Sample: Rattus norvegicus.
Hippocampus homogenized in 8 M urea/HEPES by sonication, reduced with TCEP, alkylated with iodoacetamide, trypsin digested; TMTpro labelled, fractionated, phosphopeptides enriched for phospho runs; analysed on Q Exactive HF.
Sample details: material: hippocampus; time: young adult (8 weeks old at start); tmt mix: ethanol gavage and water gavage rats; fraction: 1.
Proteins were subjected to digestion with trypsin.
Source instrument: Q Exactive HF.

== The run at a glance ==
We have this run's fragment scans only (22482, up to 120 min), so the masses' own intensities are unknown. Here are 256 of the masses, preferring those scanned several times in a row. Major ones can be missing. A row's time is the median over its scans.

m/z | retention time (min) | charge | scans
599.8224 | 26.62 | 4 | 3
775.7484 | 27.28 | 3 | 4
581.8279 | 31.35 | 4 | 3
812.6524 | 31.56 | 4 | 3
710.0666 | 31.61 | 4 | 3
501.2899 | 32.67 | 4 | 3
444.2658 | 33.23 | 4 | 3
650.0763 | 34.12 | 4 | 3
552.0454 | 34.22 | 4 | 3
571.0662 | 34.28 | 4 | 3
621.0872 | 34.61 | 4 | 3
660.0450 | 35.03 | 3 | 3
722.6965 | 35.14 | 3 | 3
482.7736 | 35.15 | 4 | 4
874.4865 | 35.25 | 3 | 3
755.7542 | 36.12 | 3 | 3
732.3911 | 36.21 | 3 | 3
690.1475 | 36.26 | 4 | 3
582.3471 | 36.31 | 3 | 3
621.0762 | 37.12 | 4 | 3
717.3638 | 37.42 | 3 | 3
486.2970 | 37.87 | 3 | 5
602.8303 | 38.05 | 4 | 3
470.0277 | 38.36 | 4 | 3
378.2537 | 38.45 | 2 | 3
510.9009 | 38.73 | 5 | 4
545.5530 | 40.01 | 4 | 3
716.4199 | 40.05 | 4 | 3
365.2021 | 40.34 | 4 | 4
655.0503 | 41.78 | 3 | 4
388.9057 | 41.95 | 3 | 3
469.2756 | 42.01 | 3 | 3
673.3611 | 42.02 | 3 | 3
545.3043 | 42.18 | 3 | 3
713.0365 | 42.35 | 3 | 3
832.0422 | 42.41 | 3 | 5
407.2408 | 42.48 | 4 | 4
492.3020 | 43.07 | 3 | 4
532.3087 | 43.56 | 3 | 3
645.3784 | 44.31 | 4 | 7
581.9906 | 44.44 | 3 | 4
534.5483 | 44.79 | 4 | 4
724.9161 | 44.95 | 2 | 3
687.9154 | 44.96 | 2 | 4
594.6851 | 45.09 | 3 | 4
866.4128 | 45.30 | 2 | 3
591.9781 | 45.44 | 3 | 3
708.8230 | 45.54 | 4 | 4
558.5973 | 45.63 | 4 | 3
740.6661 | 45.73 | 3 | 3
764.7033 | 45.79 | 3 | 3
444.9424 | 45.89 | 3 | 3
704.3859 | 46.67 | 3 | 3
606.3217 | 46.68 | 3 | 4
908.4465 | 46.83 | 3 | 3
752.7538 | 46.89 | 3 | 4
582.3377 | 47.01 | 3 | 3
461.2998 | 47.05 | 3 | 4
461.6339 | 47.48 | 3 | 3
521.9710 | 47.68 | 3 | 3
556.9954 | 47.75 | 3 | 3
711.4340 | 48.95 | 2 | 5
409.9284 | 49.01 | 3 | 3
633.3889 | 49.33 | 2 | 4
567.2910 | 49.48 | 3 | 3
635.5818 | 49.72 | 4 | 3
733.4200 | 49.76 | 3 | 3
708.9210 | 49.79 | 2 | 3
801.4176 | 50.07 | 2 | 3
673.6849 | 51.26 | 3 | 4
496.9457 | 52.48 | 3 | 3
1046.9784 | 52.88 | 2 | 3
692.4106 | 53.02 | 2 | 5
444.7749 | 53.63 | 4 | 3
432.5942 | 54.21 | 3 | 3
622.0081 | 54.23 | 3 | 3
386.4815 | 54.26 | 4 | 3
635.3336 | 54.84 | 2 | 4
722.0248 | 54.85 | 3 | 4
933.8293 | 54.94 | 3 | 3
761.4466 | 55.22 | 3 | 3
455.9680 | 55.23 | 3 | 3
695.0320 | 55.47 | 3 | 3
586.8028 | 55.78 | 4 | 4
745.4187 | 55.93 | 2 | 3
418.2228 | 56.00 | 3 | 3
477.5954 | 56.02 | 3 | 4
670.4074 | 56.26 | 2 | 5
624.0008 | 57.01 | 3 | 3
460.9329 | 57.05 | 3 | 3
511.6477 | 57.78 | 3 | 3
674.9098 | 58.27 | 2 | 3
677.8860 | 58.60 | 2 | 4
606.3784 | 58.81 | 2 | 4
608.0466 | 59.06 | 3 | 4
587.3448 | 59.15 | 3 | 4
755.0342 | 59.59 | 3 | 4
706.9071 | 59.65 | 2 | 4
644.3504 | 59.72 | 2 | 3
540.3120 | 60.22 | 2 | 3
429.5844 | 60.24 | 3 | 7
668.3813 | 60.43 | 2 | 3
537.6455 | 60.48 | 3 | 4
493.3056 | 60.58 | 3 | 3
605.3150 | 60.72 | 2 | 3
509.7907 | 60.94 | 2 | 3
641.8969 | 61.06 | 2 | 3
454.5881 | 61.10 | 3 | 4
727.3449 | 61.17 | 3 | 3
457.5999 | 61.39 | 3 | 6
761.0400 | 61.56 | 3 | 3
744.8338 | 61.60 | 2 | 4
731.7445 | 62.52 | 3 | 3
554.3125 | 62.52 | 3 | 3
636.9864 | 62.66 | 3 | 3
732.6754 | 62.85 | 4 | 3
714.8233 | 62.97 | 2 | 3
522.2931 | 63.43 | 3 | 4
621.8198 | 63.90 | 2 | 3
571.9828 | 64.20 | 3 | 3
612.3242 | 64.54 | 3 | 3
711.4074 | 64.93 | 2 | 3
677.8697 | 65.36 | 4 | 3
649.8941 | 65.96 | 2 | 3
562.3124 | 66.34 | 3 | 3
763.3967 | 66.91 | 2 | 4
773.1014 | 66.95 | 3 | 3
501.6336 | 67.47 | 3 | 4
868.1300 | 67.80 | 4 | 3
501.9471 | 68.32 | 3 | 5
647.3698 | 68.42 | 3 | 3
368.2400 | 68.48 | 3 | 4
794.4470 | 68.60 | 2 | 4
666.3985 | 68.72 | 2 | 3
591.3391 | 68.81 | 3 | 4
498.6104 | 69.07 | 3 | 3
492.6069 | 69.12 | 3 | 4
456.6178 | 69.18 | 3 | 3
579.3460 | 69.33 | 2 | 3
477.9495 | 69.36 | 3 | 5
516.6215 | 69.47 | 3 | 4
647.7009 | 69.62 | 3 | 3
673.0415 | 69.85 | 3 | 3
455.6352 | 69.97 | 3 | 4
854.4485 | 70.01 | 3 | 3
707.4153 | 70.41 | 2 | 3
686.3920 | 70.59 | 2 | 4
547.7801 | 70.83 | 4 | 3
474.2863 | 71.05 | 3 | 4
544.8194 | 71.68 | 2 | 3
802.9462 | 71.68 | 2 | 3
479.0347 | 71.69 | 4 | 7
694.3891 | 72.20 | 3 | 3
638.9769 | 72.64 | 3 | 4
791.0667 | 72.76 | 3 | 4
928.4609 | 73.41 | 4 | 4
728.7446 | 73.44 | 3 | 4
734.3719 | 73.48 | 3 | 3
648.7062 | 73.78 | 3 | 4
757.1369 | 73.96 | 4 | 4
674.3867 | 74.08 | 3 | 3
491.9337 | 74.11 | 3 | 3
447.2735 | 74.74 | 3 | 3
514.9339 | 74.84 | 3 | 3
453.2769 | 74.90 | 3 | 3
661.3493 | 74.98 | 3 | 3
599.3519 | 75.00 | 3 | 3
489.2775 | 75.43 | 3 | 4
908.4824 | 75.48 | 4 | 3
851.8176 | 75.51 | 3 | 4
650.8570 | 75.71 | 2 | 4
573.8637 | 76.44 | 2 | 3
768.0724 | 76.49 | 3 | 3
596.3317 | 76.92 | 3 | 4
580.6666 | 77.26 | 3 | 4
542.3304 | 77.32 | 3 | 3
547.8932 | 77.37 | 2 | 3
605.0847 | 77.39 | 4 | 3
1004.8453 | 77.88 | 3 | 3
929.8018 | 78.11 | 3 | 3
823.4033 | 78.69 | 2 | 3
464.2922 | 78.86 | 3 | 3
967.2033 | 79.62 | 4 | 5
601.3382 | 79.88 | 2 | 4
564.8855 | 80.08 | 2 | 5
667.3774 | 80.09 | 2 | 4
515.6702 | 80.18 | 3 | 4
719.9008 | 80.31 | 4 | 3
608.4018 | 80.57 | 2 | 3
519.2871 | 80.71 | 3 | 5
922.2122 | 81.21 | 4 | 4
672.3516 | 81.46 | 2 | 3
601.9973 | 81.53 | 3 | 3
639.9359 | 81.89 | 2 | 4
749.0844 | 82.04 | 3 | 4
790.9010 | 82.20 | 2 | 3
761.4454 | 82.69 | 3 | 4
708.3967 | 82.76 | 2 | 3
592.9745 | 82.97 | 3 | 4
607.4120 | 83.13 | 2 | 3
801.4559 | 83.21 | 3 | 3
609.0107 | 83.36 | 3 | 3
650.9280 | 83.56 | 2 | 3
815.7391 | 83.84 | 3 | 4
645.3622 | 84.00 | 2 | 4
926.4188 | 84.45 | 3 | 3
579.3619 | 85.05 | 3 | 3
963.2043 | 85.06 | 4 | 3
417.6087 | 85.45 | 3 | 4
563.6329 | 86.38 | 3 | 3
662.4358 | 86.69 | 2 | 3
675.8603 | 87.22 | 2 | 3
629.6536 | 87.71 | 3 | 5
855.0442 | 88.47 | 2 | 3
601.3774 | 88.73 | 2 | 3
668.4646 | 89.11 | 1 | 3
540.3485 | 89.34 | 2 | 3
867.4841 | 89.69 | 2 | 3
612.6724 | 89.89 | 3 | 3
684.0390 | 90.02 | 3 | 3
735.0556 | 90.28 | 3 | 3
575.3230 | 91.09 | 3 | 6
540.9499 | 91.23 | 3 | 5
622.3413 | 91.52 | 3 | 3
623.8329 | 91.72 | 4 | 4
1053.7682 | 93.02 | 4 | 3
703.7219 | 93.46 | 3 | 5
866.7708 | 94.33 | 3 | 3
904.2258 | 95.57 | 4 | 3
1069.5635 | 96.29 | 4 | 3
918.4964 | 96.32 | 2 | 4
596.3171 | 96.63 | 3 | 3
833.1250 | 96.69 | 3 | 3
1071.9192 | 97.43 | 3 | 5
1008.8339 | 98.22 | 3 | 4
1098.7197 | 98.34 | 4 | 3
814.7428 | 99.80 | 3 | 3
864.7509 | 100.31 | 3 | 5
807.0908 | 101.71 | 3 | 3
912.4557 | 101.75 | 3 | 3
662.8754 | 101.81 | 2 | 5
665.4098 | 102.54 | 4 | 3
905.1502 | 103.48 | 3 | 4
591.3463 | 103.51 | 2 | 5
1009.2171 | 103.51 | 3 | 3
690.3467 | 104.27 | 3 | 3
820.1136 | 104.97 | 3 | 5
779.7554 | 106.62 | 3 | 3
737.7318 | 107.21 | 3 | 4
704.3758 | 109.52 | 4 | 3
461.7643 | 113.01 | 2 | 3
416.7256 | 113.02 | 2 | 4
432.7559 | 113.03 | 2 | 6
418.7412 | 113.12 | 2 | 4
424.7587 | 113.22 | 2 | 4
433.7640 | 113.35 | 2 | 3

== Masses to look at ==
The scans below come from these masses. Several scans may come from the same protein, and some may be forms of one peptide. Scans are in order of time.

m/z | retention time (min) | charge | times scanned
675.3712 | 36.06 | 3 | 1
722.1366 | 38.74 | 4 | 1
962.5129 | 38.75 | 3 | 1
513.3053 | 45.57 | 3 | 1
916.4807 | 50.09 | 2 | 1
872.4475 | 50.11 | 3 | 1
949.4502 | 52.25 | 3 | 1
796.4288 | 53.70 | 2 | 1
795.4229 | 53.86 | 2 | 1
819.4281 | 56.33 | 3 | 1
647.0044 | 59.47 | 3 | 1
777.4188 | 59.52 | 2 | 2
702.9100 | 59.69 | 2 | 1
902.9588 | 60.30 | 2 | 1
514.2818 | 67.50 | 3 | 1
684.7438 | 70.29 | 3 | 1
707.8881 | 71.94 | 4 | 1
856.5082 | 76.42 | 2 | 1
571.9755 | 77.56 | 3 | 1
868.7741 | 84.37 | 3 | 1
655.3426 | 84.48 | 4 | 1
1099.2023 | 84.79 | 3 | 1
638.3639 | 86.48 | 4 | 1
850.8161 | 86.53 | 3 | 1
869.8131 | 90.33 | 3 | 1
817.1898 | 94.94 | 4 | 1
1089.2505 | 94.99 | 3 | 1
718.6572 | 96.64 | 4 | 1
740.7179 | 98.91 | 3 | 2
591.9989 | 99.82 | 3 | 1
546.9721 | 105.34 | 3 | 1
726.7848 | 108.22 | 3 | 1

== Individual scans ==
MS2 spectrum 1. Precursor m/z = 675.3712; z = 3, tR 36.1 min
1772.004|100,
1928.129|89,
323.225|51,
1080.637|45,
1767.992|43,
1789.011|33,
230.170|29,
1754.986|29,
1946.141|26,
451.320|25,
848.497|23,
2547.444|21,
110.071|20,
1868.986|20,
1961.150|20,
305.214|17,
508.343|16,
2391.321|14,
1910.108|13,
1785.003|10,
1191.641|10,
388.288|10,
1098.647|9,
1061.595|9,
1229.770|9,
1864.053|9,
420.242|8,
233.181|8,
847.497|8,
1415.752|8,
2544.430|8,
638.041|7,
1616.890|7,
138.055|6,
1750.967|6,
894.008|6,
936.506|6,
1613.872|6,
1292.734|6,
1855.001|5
Sequence: [TMTpro]-K[TMTpro]SEGS[Phospho]PNQGK[TMTpro] (likely) or [TMTpro]-K[TMTpro]S[Phospho]EGSPNQGK[TMTpro] (long shot)
Source protein: Ribosome-binding protein 1 (Rrbp1, F1M853)
Peaks accounted for (best match):
305.214	intact tag
451.320	y1
508.343	y2
847.497	y5

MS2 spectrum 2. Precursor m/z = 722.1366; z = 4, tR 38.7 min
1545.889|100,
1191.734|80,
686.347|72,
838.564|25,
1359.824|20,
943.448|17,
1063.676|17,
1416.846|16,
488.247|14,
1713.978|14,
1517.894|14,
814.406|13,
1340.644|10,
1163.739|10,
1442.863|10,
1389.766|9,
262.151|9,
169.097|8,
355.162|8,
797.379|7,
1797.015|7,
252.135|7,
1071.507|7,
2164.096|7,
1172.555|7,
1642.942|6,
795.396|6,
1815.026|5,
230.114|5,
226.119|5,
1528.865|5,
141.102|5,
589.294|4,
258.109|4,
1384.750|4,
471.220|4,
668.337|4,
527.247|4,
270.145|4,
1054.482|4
Sequence: [TMTpro]-TK[TMTpro]PQQPAGEPATQEQPTPESR (near certain)
Source protein: Rabphilin-3A (Rph3a, P47709)
Peaks accounted for:
141.102	int PA-CO
169.097	int PA
226.119	int PQ
230.114	int TQ
252.135	int PAT-H2O
258.109	int QE
262.151	y2
270.145	int PAT
355.162	int EQP
471.220	y4-NH3
488.247	y4
527.247	y9-H2O²⁺
589.294	y5
668.337	y6-H2O
686.347	y6
797.379	y7-NH3
814.406	y7
838.564	b2
943.448	y8
1054.482	y9-NH3
1063.676	b4
1071.507	y9
1163.739	a5
1172.555	y10
1191.734	b5
1340.644	y12
1359.824	b7
1416.846	b8
1517.894	a9
1528.865	b9-NH3
1545.889	b9
1642.942	b10
1713.978	b11
1797.015	b12-H2O
1815.026	b12

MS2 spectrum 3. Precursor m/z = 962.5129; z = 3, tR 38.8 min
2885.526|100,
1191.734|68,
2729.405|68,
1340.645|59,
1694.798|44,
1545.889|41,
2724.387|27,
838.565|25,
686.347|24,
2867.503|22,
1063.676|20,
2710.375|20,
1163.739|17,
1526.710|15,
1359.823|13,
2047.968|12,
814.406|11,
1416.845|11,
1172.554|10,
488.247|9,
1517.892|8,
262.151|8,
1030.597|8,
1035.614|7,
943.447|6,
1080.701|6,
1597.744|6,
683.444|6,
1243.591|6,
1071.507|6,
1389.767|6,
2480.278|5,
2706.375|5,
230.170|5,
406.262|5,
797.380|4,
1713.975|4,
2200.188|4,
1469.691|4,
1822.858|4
Same neutral mass as scan 2, in a different charge state and at about the same time. The peaks in common include scan 2's y2, y4, y6, y7, y8, y9, y10 and y12.
Sequence: [TMTpro]-TK[TMTpro]PQQPAGEPATQEQPTPESR (near certain)
Source protein: Rabphilin-3A (Rph3a, P47709)
Peaks accounted for:
262.151	y2
406.262	b1
488.247	y4
686.347	y6
797.380	y7-NH3
814.406	y7
838.565	b2
943.447	y8
1063.676	b4
1071.507	y9
1163.739	a5
1172.554	y10
1191.734	b5
1243.591	y11
1340.645	y12
1359.823	b7
1416.845	b8
1469.691	y13
1517.892	a9
1526.710	y14
1545.889	b9
1597.744	y15
1694.798	y16
1713.975	b11
1822.858	y17
2047.968	y19
2200.188	b15
2480.278	y20
2885.526	parent

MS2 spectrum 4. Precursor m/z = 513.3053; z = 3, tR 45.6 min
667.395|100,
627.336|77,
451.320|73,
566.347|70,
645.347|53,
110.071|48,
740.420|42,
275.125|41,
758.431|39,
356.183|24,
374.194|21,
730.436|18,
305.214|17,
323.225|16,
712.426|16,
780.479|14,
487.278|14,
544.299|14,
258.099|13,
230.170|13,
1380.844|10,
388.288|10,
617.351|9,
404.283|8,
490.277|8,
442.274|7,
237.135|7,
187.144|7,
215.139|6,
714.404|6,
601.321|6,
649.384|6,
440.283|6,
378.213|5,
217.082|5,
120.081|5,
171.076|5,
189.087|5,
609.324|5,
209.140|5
Sequence: HHVLGTIITDK[TMTpro] (near certain)
Source protein: Nodal modulator 1 (Nomo1, D3ZSA9)
Peaks accounted for:
110.071	immonium H
187.144	int TI-CO
189.087	int TD-CO
209.140	int HV-CO
215.139	int TI
217.082	int TD
237.135	int HV
275.125	b2
305.214	intact tag
356.183	b3-H2O
374.194	b3
451.320	y1
487.278	b4
544.299	b5
566.347	y2
617.351	a6
627.336	b6-H2O
645.347	b6
649.384	y3-H2O
667.395	y3
730.436	a7
740.420	b7-H2O
758.431	b7
780.479	y4

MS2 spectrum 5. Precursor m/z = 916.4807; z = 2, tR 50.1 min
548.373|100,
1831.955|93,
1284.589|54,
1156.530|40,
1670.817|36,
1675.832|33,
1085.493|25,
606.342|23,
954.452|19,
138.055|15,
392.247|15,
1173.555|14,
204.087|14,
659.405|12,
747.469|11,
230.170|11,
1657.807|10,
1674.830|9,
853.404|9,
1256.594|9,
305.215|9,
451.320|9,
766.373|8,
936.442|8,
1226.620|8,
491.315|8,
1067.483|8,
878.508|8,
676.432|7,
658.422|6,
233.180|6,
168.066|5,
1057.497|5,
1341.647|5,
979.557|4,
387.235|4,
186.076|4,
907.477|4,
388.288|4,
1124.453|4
Sequence: [TMTpro]-SVN[Deamidated]C[Carbamidomethyl]STMAQPK[TMTpro] (near certain)
Source protein: Septin-7 (Septin7, Q9WVC0)
Peaks accounted for:
305.215	intact tag
392.247	b1
451.320	y1
491.315	b2
548.373	y2
606.342	b3
658.422	y3-H2O
659.405	y3-NH3
676.432	y3
747.469	y4
766.373	b4
853.404	b5
878.508	y5
907.477	parent-H2O²⁺
936.442	b6-H2O
954.452	b6
979.557	y6
1057.497	a7
1067.483	b7-H2O
1085.493	b7
1156.530	b8
1226.620	y8
1256.594	a9
1284.589	b9
1341.647	y9
1831.955	parent

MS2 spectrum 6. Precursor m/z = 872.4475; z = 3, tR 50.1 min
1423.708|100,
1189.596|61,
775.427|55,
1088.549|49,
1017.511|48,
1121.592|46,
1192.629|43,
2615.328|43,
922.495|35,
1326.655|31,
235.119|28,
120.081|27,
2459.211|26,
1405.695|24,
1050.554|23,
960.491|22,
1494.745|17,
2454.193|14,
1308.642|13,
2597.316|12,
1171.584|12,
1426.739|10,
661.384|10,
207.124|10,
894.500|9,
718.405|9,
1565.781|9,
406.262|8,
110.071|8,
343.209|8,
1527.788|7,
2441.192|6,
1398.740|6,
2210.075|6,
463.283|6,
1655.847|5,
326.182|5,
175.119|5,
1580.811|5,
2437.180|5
Sequence: [TMTpro]-TGPTGGFQAAPHTAGPYSQAAPAR (near certain)
Source protein: Rabphilin-3A (Rph3a, P47709)
Peaks accounted for:
110.071	immonium H
120.081	immonium F
175.119	y1
207.124	int PH-CO
235.119	int PH
326.182	y3-NH3
343.209	y3
406.262	b1
463.283	b2
661.384	b4
718.405	b5
775.427	b6
894.500	a7
922.495	b7
960.491	y9
1017.511	y10
1050.554	b8
1088.549	y11
1121.592	b9
1171.584	y12-H2O
1189.596	y12
1192.629	b10
1308.642	y13-H2O
1326.655	y13
1398.740	a12
1405.695	y14-H2O
1423.708	y14
1426.739	b12
1494.745	y15
1527.788	b13
1565.781	y16
1580.811	b14-H2O
1655.847	b15
2210.075	y23
2615.328	parent

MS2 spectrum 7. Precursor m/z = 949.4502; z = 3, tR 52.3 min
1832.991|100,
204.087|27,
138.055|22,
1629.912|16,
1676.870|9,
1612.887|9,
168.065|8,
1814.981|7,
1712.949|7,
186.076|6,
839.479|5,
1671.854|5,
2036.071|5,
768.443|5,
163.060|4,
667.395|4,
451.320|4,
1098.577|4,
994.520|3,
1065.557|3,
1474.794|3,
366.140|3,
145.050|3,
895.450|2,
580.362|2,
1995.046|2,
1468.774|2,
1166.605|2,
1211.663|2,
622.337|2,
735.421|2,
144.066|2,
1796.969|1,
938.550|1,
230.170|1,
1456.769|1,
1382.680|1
Sequence: [TMTpro]-N[Glycan:HexNAc2Hex5]IC[Carbamidomethyl]VATSEK[TMTpro] (very likely)
Source protein: Metabotropic glutamate receptor 2 (Grm2, P31421)
Peaks accounted for:
138.055	HexNAc fragment oxonium
144.066	HexNAc fragment oxonium
168.065	HexNAc-2H2O oxonium
186.076	HexNAc-H2O oxonium
204.087	HexNAc oxonium
366.140	HexHexNAc oxonium
451.320	y1
580.362	y2
667.395	y3
768.443	y4
839.479	y5
938.550	y6
1098.577	y7
1211.663	y8
1629.912	Y0
1832.991	Y1
2036.071	Y2

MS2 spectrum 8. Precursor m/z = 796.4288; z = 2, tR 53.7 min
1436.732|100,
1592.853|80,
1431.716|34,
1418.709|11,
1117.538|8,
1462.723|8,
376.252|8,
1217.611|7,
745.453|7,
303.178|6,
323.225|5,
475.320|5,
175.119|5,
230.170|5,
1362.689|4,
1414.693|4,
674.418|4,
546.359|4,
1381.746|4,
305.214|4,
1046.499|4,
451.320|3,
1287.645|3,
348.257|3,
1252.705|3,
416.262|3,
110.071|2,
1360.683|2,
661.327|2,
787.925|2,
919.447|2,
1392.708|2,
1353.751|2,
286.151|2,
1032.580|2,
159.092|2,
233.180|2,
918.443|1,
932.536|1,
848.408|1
Sequence: [TMTpro]-AVAQAWTQEQR (near certain)
Source protein: Teneurin transmembrane protein 1 (Tenm1, A0ABK0LR19)
Peaks accounted for:
159.092	immonium W
175.119	y1
286.151	y2-NH3
303.178	y2
305.214	intact tag
348.257	a1
376.252	b1
475.320	b2
546.359	b3
661.327	y5
674.418	b4
745.453	b5
918.443	y7
1032.580	b7
1046.499	y8
1117.538	y9

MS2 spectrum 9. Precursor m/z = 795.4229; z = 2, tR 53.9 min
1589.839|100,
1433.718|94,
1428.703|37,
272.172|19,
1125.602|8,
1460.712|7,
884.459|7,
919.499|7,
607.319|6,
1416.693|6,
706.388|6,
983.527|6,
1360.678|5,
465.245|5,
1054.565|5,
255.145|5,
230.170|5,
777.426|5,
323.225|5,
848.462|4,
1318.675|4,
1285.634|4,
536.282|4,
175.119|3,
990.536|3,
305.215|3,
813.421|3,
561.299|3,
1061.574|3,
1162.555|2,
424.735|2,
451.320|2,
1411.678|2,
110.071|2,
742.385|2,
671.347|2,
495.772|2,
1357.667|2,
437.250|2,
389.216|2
Sequence: [TMTpro]-C[Carbamidomethyl]AAVAAAAAAGEPR (near certain)
Source protein: Inositol-trisphosphate 3-kinase A (Itpka, P17105)
Peaks accounted for:
175.119	y1
255.145	y2-NH3
272.172	y2
305.215	intact tag
437.250	a1
465.245	b1
536.282	b2
607.319	b3
671.347	y7
706.388	b4
742.385	y8
777.426	b5
813.421	y9
848.462	b6
884.459	y10
919.499	b7
983.527	y11
990.536	b8
1054.565	y12
1061.574	b9
1125.602	y13
1318.675	b12
1589.839	parent

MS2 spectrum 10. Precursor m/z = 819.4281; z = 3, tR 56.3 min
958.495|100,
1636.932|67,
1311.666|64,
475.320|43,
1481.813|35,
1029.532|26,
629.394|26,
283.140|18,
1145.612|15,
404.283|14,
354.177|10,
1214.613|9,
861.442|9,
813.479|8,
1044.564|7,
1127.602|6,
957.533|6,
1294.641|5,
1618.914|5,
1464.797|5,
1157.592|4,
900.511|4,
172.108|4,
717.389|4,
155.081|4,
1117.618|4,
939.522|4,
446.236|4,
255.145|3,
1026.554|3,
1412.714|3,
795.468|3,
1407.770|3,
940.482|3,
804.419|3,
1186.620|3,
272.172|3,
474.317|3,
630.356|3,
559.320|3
Sequence: [TMTpro]-VAPGPSSGSTPGQAPGSSALSSPR (near certain)
Source protein: Neuron navigator 1 (Nav1, D4A5I4)
Peaks accounted for:
155.081	int PG
255.145	y2-NH3
272.172	y2
283.140	int PGQ
354.177	int PGQA
404.283	b1
446.236	y4
475.320	b2
559.320	y5
629.394	b4
630.356	y6
717.389	y7
795.468	b6-H2O
804.419	y8
813.479	b6
861.442	y9
900.511	b7
939.522	b8-H2O
940.482	y10-H2O
957.533	b8
958.495	y10
1026.554	b9-H2O
1029.532	y11
1044.564	b9
1117.618	a10
1127.602	b10-H2O
1145.612	b10
1157.592	y12
1214.613	y13
1294.641	y14-NH3
1311.666	y14
1412.714	y15

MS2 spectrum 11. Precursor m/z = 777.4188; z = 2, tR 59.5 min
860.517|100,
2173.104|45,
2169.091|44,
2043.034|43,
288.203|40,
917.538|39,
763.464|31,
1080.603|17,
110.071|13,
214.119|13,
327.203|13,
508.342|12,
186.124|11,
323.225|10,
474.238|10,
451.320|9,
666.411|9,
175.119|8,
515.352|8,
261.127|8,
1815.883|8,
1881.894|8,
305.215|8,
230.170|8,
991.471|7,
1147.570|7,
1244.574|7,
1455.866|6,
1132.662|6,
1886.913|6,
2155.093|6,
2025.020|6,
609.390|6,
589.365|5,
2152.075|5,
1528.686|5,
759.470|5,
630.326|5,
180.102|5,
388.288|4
Sequence: NVLM[Oxidation]YGPPGTGK[TMTpro] (near certain)
Source protein: ATPase family AAA domain-containing protein 3A (Atad3a, Q3KRE0)
Peaks accounted for:
186.124	a2
214.119	b2
261.127	int LM[Oxidation]
305.215	intact tag
327.203	b3
451.320	y1
474.238	b4
508.342	y2
609.390	y3
630.326	b6-CH4SO
666.411	y4
763.464	y5
860.517	y6
917.538	y7
1080.603	y8

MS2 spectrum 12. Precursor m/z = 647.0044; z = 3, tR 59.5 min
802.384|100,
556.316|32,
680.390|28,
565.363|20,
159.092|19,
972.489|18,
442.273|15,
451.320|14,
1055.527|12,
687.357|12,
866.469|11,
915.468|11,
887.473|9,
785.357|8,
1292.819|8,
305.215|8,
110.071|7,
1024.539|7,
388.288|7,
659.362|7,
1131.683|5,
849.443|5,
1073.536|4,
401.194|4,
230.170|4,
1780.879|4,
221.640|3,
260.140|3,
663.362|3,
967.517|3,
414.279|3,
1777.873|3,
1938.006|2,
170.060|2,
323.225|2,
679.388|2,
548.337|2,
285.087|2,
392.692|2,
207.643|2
Sequence: [TMTpro]-HNMDIGTWDNK[TMTpro] (near certain)
Source protein: YTH domain-containing family protein (Ythdf1, F7F2Q6)
Peaks accounted for:
110.071	immonium H
159.092	immonium W
221.640	b1²⁺
305.215	intact tag
392.692	b4-H2O²⁺
414.279	a1
442.273	b1
451.320	y1
548.337	y2-NH3
556.316	b2
565.363	y2
659.362	a3
663.362	y3-NH3
680.390	y3
687.357	b3
785.357	b4-NH3
802.384	b4
849.443	y4-NH3
866.469	y4
887.473	a5
915.468	b5
967.517	y5
972.489	b6
1024.539	y6
1055.527	b7-H2O
1073.536	b7

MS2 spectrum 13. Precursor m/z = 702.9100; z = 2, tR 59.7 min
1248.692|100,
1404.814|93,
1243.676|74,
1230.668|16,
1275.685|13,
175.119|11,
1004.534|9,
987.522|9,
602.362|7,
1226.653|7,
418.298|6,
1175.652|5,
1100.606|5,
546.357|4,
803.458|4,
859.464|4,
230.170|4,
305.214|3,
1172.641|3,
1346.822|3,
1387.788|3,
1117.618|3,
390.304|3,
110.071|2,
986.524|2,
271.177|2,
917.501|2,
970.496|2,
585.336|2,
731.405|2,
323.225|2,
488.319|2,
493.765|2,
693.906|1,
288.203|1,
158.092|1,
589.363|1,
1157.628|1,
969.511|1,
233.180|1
Sequence: [TMTpro]-LQQENSILR (near certain)
Source protein: Ribosome-binding protein 1 (Rrbp1, F1M853)
Peaks accounted for:
158.092	y1-NH3
175.119	y1
271.177	y2-NH3
288.203	y2
305.214	intact tag
390.304	a1
418.298	b1
488.319	y4
546.357	b2
585.336	y5-NH3
602.362	y5
693.906	parent-H2O²⁺
731.405	y6
803.458	b4
859.464	y7
917.501	b5
969.511	y8-H2O
970.496	y8-NH3
986.524	b6-H2O
987.522	y8
1004.534	b6
1117.618	b7
1404.814	parent

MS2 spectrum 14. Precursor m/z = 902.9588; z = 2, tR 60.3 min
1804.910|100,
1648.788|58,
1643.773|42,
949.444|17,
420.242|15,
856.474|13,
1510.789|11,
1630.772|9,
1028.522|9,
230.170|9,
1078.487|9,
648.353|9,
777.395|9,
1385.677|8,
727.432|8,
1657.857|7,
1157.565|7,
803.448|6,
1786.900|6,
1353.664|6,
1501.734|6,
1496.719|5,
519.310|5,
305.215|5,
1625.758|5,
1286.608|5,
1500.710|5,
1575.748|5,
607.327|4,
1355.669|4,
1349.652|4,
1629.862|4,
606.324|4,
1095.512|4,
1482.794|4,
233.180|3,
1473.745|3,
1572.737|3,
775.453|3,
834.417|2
Sequence: [TMTpro]-DVEEGDEK[TMTpro]FE (near certain)
Source protein: Ribosome maturation protein SBDS (Sbds, Q5RK30)
Peaks accounted for:
305.215	intact tag
420.242	b1
519.310	b2
648.353	b3
727.432	y3
777.395	b4
834.417	b5
856.474	y4
949.444	b6
1028.522	y6
1078.487	b7
1157.565	y7
1286.608	y8
1385.677	y9
1482.794	a8
1510.789	b8
1629.862	a9
1657.857	b9
1804.910	parent

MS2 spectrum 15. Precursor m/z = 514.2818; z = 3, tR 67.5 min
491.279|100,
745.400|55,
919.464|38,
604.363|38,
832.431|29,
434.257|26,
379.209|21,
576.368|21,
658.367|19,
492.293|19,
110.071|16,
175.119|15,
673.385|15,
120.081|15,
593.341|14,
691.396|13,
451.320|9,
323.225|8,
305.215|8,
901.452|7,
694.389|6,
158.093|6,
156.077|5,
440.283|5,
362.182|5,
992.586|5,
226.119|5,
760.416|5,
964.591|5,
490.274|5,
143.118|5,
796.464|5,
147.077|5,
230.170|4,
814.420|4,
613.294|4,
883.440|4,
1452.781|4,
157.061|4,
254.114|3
Sequence: [TMTpro]-EGISSS[Dehydrated]TTLGFR (toss-up) or [TMTpro]-EGISS[Dehydrated]STTLGFR (long shot) or [TMTpro]-EGISSST[Dehydrated]TLGFR (long shot)
Source protein: Inositol-trisphosphate 3-kinase A (Itpka, P17105)
Peaks accounted for (best match):
120.081	immonium F
157.061	int SS[Dehydrated]
158.093	y1-NH3
175.119	y1
305.215	intact tag
362.182	y3-NH3
379.209	y3
434.257	b1
491.279	b2
492.293	y4
576.368	a3
593.341	y5
604.363	b3
673.385	b4-H2O
691.396	b4
694.389	y6
745.400	y7-H2O
760.416	b5-H2O
832.431	y8-H2O
919.464	y9-H2O

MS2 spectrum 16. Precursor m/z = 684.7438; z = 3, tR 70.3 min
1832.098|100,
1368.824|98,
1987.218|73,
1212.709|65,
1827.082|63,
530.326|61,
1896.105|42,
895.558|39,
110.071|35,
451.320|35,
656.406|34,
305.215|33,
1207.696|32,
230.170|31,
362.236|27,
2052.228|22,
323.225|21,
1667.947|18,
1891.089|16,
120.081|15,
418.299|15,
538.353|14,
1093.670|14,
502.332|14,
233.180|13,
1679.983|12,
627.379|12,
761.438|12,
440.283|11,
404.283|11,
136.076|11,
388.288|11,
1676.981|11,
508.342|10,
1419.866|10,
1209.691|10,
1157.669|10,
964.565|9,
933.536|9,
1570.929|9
Sequence: [TMTpro]-LM[Oxidation]C[Carbamidomethyl]K[TMTpro]PIFSK[TMTpro] (very likely)
Source protein: Eukaryotic translation initiation factor 2 subunit 3, X-linked (Eif2s3, P81795) (or a close relative)
Peaks accounted for:
120.081	immonium F
305.215	intact tag
418.299	b1
451.320	y1
538.353	y2
895.558	y5
1093.670	b4-CH4SO
1157.669	b4
1570.929	y8-CH4SO
2052.228	parent

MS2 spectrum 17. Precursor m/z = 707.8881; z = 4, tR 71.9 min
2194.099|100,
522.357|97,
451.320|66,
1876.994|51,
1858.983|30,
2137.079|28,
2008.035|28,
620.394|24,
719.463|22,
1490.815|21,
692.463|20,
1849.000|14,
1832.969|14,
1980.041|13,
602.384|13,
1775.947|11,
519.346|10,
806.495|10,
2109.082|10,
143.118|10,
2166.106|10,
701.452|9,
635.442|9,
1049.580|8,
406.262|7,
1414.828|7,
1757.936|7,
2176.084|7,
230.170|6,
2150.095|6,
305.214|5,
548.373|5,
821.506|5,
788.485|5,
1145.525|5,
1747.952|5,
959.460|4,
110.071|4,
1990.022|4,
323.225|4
Sequence: [TMTpro]-TITVSQDEGVRPSTTMEGLAK[TMTpro] (near certain)
Source protein: 3-ketoacyl-CoA thiolase A, peroxisomal (Acaa1a, P21775) (or a close relative)
Peaks accounted for:
305.214	intact tag
406.262	b1
451.320	y1
519.346	b2
522.357	y2
602.384	b3-H2O
620.394	b3
635.442	y3
692.463	y4
701.452	b4-H2O
719.463	b4
788.485	b5-H2O
806.495	b5
821.506	y5
1049.580	b7
1490.815	b11
1747.952	a14
1757.936	b14-H2O
1775.947	b14
1849.000	a15
1858.983	b15-H2O
1876.994	b15
1980.041	a16
1990.022	b16-H2O
2008.035	b16
2109.082	a17
2137.079	b17
2166.106	a18
2176.084	b18-H2O
2194.099	b18

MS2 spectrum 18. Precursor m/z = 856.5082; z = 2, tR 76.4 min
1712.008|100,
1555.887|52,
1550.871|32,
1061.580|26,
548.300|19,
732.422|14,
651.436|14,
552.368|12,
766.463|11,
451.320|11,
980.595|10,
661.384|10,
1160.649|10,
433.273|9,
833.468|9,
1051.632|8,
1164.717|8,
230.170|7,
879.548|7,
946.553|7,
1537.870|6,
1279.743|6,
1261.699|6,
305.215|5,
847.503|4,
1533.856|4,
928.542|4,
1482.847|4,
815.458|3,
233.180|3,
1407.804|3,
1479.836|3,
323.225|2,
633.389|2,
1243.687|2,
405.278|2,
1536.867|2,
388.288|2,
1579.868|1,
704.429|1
Sequence: [TMTpro]-QDLATLDVTK[TMTpro] (near certain)
Source protein: Eukaryotic translation initiation factor 2 subunit 3, X-linked (Eif2s3, P81795) (or a close relative)
Peaks accounted for:
305.215	intact tag
405.278	a1
433.273	b1
451.320	y1
548.300	b2
552.368	y2
633.389	a3
651.436	y3
661.384	b3
704.429	a4
732.422	b4
766.463	y4
815.458	b5-H2O
833.468	b5
847.503	parent-H2O²⁺
879.548	y5
928.542	b6-H2O
946.553	b6
980.595	y6
1051.632	y7
1061.580	b7
1160.649	b8
1164.717	y8
1243.687	b9-H2O
1261.699	b9
1279.743	y9
1712.008	parent

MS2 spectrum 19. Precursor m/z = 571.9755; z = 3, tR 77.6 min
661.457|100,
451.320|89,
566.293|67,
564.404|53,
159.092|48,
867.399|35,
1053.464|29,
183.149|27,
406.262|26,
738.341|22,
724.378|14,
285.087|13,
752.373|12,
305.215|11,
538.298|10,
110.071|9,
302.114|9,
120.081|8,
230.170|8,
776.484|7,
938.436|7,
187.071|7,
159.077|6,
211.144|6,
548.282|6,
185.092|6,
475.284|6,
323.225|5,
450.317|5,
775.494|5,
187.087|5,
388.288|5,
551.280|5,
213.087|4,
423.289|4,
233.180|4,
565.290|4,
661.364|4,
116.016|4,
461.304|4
Sequence: [TMTpro]-TC[Carbamidomethyl]WDADPLK[TMTpro] (near certain)
Source protein: Mast/stem cell growth factor receptor (Kit, Q63116)
Peaks accounted for:
159.077	int DA-CO
159.092	immonium W
183.149	int PL-CO
185.092	int DP-CO
187.071	int DA
211.144	int PL
213.087	int DP
302.114	int WD
305.215	intact tag
406.262	b1
451.320	y1
538.298	a2
548.282	b2-H2O
564.404	y2
566.293	b2
661.457	y3
724.378	a3
752.373	b3
776.484	y4
867.399	b4
938.436	b5
1053.464	b6

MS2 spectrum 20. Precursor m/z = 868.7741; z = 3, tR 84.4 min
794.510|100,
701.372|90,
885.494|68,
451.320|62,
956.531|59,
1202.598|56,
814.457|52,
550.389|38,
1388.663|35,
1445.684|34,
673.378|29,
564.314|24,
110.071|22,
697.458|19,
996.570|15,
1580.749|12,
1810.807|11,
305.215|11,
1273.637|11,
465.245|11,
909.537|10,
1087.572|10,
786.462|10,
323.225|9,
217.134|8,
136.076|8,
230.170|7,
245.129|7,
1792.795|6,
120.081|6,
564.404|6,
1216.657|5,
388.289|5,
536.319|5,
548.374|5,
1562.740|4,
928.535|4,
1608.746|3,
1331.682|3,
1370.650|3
Sequence: [TMTpro]-C[Carbamidomethyl]VHLAAMDAN[Deamidated]GYSDPFVK[TMTpro] (near certain)
Source protein: Rabphilin-3A (Rph3a, P47709)
Peaks accounted for:
110.071	immonium H
120.081	immonium F
136.076	immonium Y
217.134	int PF-CO
245.129	int PF
305.215	intact tag
451.320	y1
465.245	b1
536.319	a2
550.389	y2
564.314	b2
673.378	a3
697.458	y3
701.372	b3
786.462	a4
794.510	y4
814.457	b4
885.494	b5
909.537	y5
928.535	a6
956.531	b6
996.570	y6
1087.572	b7
1202.598	b8
1216.657	y8
1273.637	b9
1331.682	y9
1370.650	b10-H2O
1388.663	b10
1445.684	b11
1580.749	a12
1608.746	b12
1792.795	b14-H2O
1810.807	b14

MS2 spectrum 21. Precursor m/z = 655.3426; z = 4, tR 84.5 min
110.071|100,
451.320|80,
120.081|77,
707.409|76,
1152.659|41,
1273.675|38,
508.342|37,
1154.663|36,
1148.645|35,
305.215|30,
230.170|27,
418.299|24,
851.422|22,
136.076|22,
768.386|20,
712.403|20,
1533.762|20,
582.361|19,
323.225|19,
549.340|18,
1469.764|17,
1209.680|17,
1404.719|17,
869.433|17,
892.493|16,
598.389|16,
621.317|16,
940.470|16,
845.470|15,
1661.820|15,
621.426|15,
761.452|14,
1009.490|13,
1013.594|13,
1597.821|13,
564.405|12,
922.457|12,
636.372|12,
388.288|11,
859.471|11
Sequence: [TMTpro]-K[TMTpro]M[Oxidation]EMEMEQVFEMK[TMTpro] (very likely)
Source protein: Septin-7 (Septin7, Q9WVC0)
Peaks accounted for:
120.081	immonium F
305.215	intact tag
451.320	y1
582.361	y2
1013.594	b3
1209.680	b5-CH4SO
1273.675	b5
1404.719	b6
1469.764	b7-CH4SO
1533.762	b7
1597.821	b8-CH4SO
1661.820	b8
Likely co-fragmented peptide: [TMTpro]-NDSFTAC[Carbamidomethyl]IELGK[TMTpro] (3+), giving y2 508.342, b3 621.317, y3 621.426, b4 768.386, b5 869.433, b6 940.470

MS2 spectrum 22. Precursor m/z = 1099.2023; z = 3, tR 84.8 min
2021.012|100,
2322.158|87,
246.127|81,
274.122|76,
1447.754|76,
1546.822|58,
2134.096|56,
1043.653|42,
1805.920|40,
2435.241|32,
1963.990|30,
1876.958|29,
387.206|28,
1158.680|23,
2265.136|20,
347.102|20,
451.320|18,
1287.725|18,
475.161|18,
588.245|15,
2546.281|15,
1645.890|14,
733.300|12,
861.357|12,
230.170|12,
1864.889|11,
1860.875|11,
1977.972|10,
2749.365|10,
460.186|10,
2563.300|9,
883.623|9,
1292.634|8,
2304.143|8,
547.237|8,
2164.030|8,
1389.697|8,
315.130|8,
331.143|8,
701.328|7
Sequence: C[Carbamidomethyl]ILC[Carbamidomethyl]GEQLGMLGSAC[Carbamidomethyl]VVC[Carbamidomethyl]EDC[Carbamidomethyl]K[TMTpro]K[TMTpro] (near certain)
Source protein: Rabphilin-3A (Rph3a, P47709)
Peaks accounted for:
246.127	a2
274.122	b2
315.130	int GEQ
331.143	int LC[Carbamidomethyl]G
347.102	int C[Carbamidomethyl]GE
387.206	b3
451.320	y1
460.186	int LC[Carbamidomethyl]GE
475.161	int C[Carbamidomethyl]GEQ
547.237	b4
733.300	b6
861.357	b7
883.623	y2
1043.653	y3
1158.680	y4
1287.725	y5
1447.754	y6
1546.822	y7
1645.890	y8
1805.920	y9
1876.958	y10
1963.990	y11
2021.012	y12
2134.096	y13
2265.136	y14
2304.143	y15-H2O
2322.158	y15
2435.241	y16
2546.281	y17-NH3
2563.300	y17
2749.365	y19

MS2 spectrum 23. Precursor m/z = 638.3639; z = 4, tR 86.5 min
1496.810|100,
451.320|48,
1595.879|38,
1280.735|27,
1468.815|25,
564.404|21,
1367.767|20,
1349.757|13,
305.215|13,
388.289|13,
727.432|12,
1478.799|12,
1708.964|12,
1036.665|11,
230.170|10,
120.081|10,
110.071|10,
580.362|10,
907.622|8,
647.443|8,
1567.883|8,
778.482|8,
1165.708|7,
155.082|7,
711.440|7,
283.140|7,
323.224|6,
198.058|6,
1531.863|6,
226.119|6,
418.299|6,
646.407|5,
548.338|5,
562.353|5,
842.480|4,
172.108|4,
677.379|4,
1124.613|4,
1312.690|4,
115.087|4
Sequence: [TMTpro]-GK[TMTpro]IEEDSEVLMM[Oxidation]IK[TMTpro] (very likely)
Source protein: Protein CutA (Cuta, Q6MGD0)
Peaks accounted for:
305.215	intact tag
451.320	y1
564.404	y2
647.443	y3-CH4SO
711.440	y3
778.482	y4-CH4SO
842.480	y4
907.622	b3
1036.665	b4
1165.708	b5
1280.735	b6
1349.757	b7-H2O
1367.767	b7
1468.815	a8
1478.799	b8-H2O
1496.810	b8
1567.883	a9
1595.879	b9
1708.964	b10

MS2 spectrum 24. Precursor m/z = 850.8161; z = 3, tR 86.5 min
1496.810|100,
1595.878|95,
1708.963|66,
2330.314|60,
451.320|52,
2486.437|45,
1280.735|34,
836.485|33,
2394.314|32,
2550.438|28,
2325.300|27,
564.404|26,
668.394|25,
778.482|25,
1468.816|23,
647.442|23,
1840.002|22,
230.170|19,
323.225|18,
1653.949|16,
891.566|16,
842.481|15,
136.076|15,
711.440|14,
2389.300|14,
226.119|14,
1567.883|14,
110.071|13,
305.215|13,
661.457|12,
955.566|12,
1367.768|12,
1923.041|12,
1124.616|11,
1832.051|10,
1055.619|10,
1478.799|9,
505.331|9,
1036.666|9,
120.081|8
The same neutral mass as scan 23, at another charge and at about the same time. The peaks in common include scan 23's b7, b8, b9, b10, y1, y2, y3 and y4.
Sequence: [TMTpro]-GK[TMTpro]IEEDSEVLMM[Oxidation]IK[TMTpro] (near certain)
Source protein: Protein CutA (Cuta, Q6MGD0)
Peaks accounted for:
305.215	intact tag
451.320	y1
564.404	y2
647.442	y3-CH4SO
711.440	y3
778.482	y4-CH4SO
842.481	y4
891.566	y5-CH4SO
955.566	y5
1036.666	b4
1280.735	b6
1367.768	b7
1468.816	a8
1478.799	b8-H2O
1496.810	b8
1567.883	a9
1595.878	b9
1708.963	b10
1840.002	b11
1923.041	b12-CH4SO
2550.438	parent

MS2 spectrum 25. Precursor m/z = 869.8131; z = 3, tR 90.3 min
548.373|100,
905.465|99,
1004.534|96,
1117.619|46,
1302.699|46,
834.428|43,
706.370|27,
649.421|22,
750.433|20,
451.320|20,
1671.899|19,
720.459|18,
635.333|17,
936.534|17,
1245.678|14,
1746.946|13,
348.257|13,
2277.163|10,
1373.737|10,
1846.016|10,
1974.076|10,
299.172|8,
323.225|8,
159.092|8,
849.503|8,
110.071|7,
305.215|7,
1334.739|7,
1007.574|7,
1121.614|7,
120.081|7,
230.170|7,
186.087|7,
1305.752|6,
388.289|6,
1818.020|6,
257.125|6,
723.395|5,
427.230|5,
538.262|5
Sequence: [TMTpro]-NSEAQAVIQGALNASEATPK[TMTpro] (near certain)
Source protein: Neuron navigator 1 (Nav1, D4A5I4)
Peaks accounted for:
186.087	int QG
257.125	int QGA
299.172	int QAV
305.215	intact tag
451.320	y1
548.373	y2
635.333	b3
649.421	y3
706.370	b4
720.459	y4
834.428	b5
849.503	y5
905.465	b6
936.534	y6
1004.534	b7
1007.574	y7
1117.619	b8
1121.614	y8
1245.678	b9
1302.699	b10
1373.737	b11
1671.899	b14

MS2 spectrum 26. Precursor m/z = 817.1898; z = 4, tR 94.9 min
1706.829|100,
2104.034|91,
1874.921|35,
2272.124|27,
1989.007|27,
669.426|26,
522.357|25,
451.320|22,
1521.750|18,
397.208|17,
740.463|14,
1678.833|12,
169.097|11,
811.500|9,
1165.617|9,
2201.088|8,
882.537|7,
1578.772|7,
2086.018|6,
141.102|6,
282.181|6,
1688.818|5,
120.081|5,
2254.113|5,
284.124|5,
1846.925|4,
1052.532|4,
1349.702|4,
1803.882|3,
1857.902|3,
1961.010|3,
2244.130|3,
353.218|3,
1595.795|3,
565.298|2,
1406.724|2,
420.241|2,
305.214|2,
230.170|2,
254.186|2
Sequence: [TMTpro]-DYTRPDLPSGDGQPALDPAIAAAFAK[TMTpro] (near certain)
Source protein: Polypyrimidine tract-binding protein 2 (Ptbp2, Q66H20)
Peaks accounted for:
120.081	immonium F
141.102	int PA-CO
169.097	int PA
282.181	int PAL
284.124	int DPA
305.214	intact tag
353.218	int PAIA
397.208	int PALD
420.241	b1
451.320	y1
522.357	y2
565.298	b2-H2O
669.426	y3
740.463	y4
811.500	y5
882.537	y6
1052.532	b6
1165.617	b7
1349.702	b9
1406.724	b10
1521.750	b11
1578.772	b12
1678.833	a13
1688.818	b13-H2O
1706.829	b13
1803.882	b14
1846.925	a15
1857.902	b15-NH3
1874.921	b15
2086.018	b17-NH3
2254.113	b19-NH3

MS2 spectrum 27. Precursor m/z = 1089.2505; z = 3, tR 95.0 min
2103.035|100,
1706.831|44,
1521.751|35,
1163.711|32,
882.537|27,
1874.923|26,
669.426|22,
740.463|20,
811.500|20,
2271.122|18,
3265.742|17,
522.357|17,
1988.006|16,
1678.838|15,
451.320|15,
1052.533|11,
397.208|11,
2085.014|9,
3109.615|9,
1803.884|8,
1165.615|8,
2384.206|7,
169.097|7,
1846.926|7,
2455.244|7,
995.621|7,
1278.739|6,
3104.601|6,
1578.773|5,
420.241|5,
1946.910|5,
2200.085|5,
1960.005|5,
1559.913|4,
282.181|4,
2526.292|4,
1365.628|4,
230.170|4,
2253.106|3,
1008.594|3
The same neutral mass as scan 26, at another charge and at about the same time. Shared peaks include scan 26's b14, b15, y1, y2, y3, y4, y5 and y6.
Sequence: [TMTpro]-DYTRPDLPSGDGQPALDPAIAAAFAK[TMTpro] (near certain)
Source protein: Polypyrimidine tract-binding protein 2 (Ptbp2, Q66H20)
Peaks accounted for:
169.097	int PA
282.181	int PAL
397.208	int PALD
420.241	b1
451.320	y1
522.357	y2
669.426	y3
740.463	y4
811.500	y5
882.537	y6
995.621	y7
1052.533	b6
1163.711	y9
1165.615	b7
1278.739	y10
1521.751	b11
1559.913	y13
1578.773	b12
1678.838	a13
1706.831	b13
1803.884	b14
1846.926	a15
1874.923	b15
1960.005	a16
1988.006	b16
2085.014	b17-H2O
2103.035	b17
2200.085	b18
2253.106	b19-H2O
2271.122	b19
2384.206	b20
2455.244	b21
2526.292	b22
3265.742	parent

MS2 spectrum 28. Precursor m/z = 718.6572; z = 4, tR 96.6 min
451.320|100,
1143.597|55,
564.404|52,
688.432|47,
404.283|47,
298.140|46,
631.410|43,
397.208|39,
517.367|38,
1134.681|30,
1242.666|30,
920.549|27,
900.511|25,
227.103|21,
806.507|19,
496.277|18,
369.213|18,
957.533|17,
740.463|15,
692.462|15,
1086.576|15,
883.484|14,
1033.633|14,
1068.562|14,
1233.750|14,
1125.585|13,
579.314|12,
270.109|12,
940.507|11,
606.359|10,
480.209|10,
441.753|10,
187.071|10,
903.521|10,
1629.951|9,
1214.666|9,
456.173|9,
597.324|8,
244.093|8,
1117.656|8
Sequence: [TMTpro]-VLNGPDGEGVPEAVVTLNNQIK[TMTpro] (near certain)
Source protein: Nodal modulator 1 (Nomo1, D3ZSA9)
Peaks accounted for:
187.071	int GE
227.103	int PE
244.093	int GEG
270.109	int GPD
298.140	int PEA
397.208	int VPEA
404.283	b1
451.320	y1
456.173	int PDGEG
496.277	int PEAVV
517.367	b2
564.404	y2
597.324	int PEAVVT
631.410	b3
688.432	b4
692.462	y3
806.507	y4
883.484	b6-NH3
900.511	b6
903.521	y5-NH3
920.549	y5
940.507	b7-NH3
957.533	b7
1033.633	y6
1068.562	b8-H2O
1086.576	b8
1117.656	y7-NH3
1125.585	b9-H2O
1134.681	y7
1143.597	b9
1214.666	a10
1233.750	y8
1242.666	b10
1629.951	y12

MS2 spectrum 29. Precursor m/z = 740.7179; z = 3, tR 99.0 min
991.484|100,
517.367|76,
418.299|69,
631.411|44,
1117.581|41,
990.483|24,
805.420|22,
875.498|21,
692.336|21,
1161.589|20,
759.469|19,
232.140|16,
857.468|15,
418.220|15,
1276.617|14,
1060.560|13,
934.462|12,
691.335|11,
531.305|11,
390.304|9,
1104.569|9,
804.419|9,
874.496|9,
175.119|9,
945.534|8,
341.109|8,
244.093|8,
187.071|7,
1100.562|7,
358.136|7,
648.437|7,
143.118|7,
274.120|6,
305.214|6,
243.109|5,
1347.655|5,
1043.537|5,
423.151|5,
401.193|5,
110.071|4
Sequence: [TMTpro]-LVNQDADGIGEIC[Carbamidomethyl]LWGR (near certain)
Source protein: Long-chain-fatty-acid--CoA ligase ACSBG1 (Acsbg1, Q924N5)
Peaks accounted for:
175.119	y1
187.071	int DA
232.140	y2
243.109	int NQ
244.093	int QD
274.120	int IC[Carbamidomethyl]
305.214	intact tag
358.136	int NQD
390.304	a1
401.193	y3-NH3
418.220	y3
418.299	b1
517.367	b2
531.305	y4
631.411	b3
691.335	y5
759.469	b4
804.419	y6
857.468	b5-NH3
874.496	b5
945.534	b6
990.483	y8
1043.537	b7-NH3
1060.560	b7
1100.562	b8-NH3
1117.581	b8

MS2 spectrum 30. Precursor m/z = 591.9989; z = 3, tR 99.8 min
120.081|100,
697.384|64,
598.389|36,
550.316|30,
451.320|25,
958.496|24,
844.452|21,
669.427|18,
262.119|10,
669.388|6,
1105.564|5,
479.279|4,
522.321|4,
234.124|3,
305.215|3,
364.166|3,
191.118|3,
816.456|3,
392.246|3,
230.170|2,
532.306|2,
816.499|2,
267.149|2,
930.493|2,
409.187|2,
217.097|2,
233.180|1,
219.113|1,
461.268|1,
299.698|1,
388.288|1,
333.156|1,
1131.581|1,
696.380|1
Sequence: [TMTpro]-SSAFFNFAFK[TMTpro] (near certain)
Source protein: Mast/stem cell growth factor receptor (Kit, Q63116)
Peaks accounted for:
120.081	immonium F
191.118	int AF-CO
219.113	int AF
234.124	int FN-CO
262.119	int FN
299.698	y2²⁺
305.215	intact tag
333.156	int NFA
392.246	b1
409.187	int FFN
451.320	y1
461.268	b2-H2O
479.279	b2
522.321	a3
532.306	b3-H2O
550.316	b3
598.389	y2
669.388	a4
669.427	y3
697.384	b4
816.456	a5
816.499	y4
844.452	b5
958.496	b6
1105.564	b7

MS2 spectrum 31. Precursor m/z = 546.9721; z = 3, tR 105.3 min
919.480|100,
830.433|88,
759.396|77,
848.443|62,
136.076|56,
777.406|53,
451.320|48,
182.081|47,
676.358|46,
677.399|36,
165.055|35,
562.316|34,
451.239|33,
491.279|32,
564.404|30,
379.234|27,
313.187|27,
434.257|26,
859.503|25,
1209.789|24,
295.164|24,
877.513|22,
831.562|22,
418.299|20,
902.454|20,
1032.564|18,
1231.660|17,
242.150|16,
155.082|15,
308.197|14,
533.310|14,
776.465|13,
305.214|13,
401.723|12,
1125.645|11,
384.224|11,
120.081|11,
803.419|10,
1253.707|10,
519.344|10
Sequence: [TMTpro]-ADANTAALQAILY (near certain)
Source protein: NADH-ubiquinone oxidoreductase chain 5 (Mt-nd5, P11661)
Peaks accounted for:
136.076	immonium Y
182.081	y1
242.150	int LQ
295.164	y2
305.214	intact tag
313.187	int ALQ
384.224	int AALQ
491.279	b2
562.316	b3
676.358	b4
759.396	b5-H2O
777.406	b5
830.433	b6-H2O
848.443	b6
902.454	b7-NH3
919.480	b7
1032.564	b8
1231.660	b10

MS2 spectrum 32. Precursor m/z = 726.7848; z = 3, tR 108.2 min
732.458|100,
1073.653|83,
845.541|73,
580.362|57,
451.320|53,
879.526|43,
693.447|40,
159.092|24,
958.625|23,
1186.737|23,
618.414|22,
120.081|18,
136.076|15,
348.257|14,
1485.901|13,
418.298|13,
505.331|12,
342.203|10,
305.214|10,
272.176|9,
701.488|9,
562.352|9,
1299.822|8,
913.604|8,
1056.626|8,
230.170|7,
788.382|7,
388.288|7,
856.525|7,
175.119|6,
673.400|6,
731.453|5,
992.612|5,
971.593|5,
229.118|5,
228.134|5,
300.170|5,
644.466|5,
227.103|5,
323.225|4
Sequence: [TMTpro]-LSLNLLDLIWLEK[TMTpro] (near certain)
Source protein: NADH-ubiquinone oxidoreductase chain 5 (Mt-nd5, P11661)
Peaks accounted for:
159.092	immonium W
228.134	int LN
229.118	int LD
272.176	int IW-CO
300.170	int IW
305.214	intact tag
342.203	int LLD
418.298	b1
451.320	y1
505.331	b2
562.352	y2-H2O
580.362	y2
618.414	b3
693.447	y3
732.458	b4
845.541	b5
879.526	y4
958.625	b6
992.612	y5
1056.626	b7-NH3
1073.653	b7
1186.737	b8
1299.822	b9
1485.901	b10

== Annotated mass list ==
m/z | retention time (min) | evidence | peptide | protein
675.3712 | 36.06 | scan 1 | [TMTpro]-K[TMTpro]SEGS[Phospho]PNQGK[TMTpro] (site uncertain) | Rrbp1
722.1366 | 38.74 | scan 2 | [TMTpro]-TK[TMTpro]PQQPAGEPATQEQPTPESR | Rph3a
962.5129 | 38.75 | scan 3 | [TMTpro]-TK[TMTpro]PQQPAGEPATQEQPTPESR | Rph3a
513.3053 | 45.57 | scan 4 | HHVLGTIITDK[TMTpro] | Nomo1
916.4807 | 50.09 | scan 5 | [TMTpro]-SVN[Deamidated]C[Carbamidomethyl]STMAQPK[TMTpro] | Septin7
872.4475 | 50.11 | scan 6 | [TMTpro]-TGPTGGFQAAPHTAGPYSQAAPAR | Rph3a
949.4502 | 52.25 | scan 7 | [TMTpro]-N[Glycan:HexNAc2Hex5]IC[Carbamidomethyl]VATSEK[TMTpro] | Grm2
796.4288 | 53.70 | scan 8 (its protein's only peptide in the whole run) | [TMTpro]-AVAQAWTQEQR | Tenm1 (rests on one peptide)
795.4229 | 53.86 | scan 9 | [TMTpro]-C[Carbamidomethyl]AAVAAAAAAGEPR | Itpka
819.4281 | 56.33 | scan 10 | [TMTpro]-VAPGPSSGSTPGQAPGSSALSSPR | Nav1
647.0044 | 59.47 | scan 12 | [TMTpro]-HNMDIGTWDNK[TMTpro] | Ythdf1
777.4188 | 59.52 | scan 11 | NVLM[Oxidation]YGPPGTGK[TMTpro] | Atad3a
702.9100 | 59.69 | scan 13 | [TMTpro]-LQQENSILR | Rrbp1
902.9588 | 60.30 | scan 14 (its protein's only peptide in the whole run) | [TMTpro]-DVEEGDEK[TMTpro]FE | Sbds (rests on one peptide)
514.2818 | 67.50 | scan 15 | [TMTpro]-EGISSS[Dehydrated]TTLGFR (site uncertain) | Itpka
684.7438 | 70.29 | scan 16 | [TMTpro]-LM[Oxidation]C[Carbamidomethyl]K[TMTpro]PIFSK[TMTpro] | Eif2s3 (or a close relative)
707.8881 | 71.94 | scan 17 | [TMTpro]-TITVSQDEGVRPSTTMEGLAK[TMTpro] | Acaa1a (or a close relative)
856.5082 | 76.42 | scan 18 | [TMTpro]-QDLATLDVTK[TMTpro] | Eif2s3 (or a close relative)
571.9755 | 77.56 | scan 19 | [TMTpro]-TC[Carbamidomethyl]WDADPLK[TMTpro] | Kit
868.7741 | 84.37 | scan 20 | [TMTpro]-C[Carbamidomethyl]VHLAAMDAN[Deamidated]GYSDPFVK[TMTpro] | Rph3a
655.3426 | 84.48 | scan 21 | [TMTpro]-K[TMTpro]M[Oxidation]EMEMEQVFEMK[TMTpro] | Septin7
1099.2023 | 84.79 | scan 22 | C[Carbamidomethyl]ILC[Carbamidomethyl]GEQLGMLGSAC[Carbamidomethyl]VVC[Carbamidomethyl]EDC[Carbamidomethyl]K[TMTpro]K[TMTpro] | Rph3a
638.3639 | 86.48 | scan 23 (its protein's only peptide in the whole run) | [TMTpro]-GK[TMTpro]IEEDSEVLMM[Oxidation]IK[TMTpro] | Cuta (rests on one peptide)
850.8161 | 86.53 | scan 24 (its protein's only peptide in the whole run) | [TMTpro]-GK[TMTpro]IEEDSEVLMM[Oxidation]IK[TMTpro] | Cuta (rests on one peptide)
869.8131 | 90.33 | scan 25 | [TMTpro]-NSEAQAVIQGALNASEATPK[TMTpro] | Nav1
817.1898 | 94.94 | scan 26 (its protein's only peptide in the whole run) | [TMTpro]-DYTRPDLPSGDGQPALDPAIAAAFAK[TMTpro] | Ptbp2 (rests on one peptide)
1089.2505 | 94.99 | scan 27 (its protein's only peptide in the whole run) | [TMTpro]-DYTRPDLPSGDGQPALDPAIAAAFAK[TMTpro] | Ptbp2 (rests on one peptide)
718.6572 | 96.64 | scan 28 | [TMTpro]-VLNGPDGEGVPEAVVTLNNQIK[TMTpro] | Nomo1
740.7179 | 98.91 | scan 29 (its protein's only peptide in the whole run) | [TMTpro]-LVNQDADGIGEIC[Carbamidomethyl]LWGR | Acsbg1 (rests on one peptide)
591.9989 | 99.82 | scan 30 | [TMTpro]-SSAFFNFAFK[TMTpro] | Kit
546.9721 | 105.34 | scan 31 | [TMTpro]-ADANTAALQAILY | Mt-nd5
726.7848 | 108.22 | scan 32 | [TMTpro]-LSLNLLDLIWLEK[TMTpro] | Mt-nd5

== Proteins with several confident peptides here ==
- Scans 1 and 13: 2 peptides of Ribosome-binding protein 1 (Rrbp1, F1M853). These scans cover residues 611-620 and 848-856 of its 1453 residues.
- Scans 2, 3, 6, 20 and 22: 4 peptides of Rabphilin-3A (Rph3a, P47709). These scans cover residues 94-116, 172-192, 337-360 and 564-581 of its 684 residues.
- Scans 4 and 28: 2 peptides of Nodal modulator 1 (Nomo1, D3ZSA9). These scans cover residues 327-348 and 658-668 of its 1230 residues.
- Scans 5 and 21: 2 peptides of Septin-7 (Septin7, Q9WVC0). These scans cover residues 14-24 and 351-363 of its 436 residues.
- Scans 9 and 15: 2 peptides of Inositol-trisphosphate 3-kinase A (Itpka, P17105). These scans cover residues 42-55 and 318-329 of its 459 residues.
- Scans 10 and 25: 2 peptides of Neuron navigator 1 (Nav1, D4A5I4). These scans cover residues 1428-1447 and 1636-1659 of its 2152 residues.
- Scans 16 and 18: 2 peptides of Eukaryotic translation initiation factor 2 subunit 3, X-linked (Eif2s3, P81795). These scans cover residues 18-27 and 309-317 of its 472 residues. Each could also come from a close relative.
- Scans 19 and 30: 2 peptides of Mast/stem cell growth factor receptor (Kit, Q63116). These scans cover residues 502-511 and 906-914 of its 978 residues.
- Scans 31 and 32: 2 peptides of NADH-ubiquinone oxidoreductase chain 5 (Mt-nd5, P11661). These scans cover residues 162-174 and 547-559 of its 609 residues.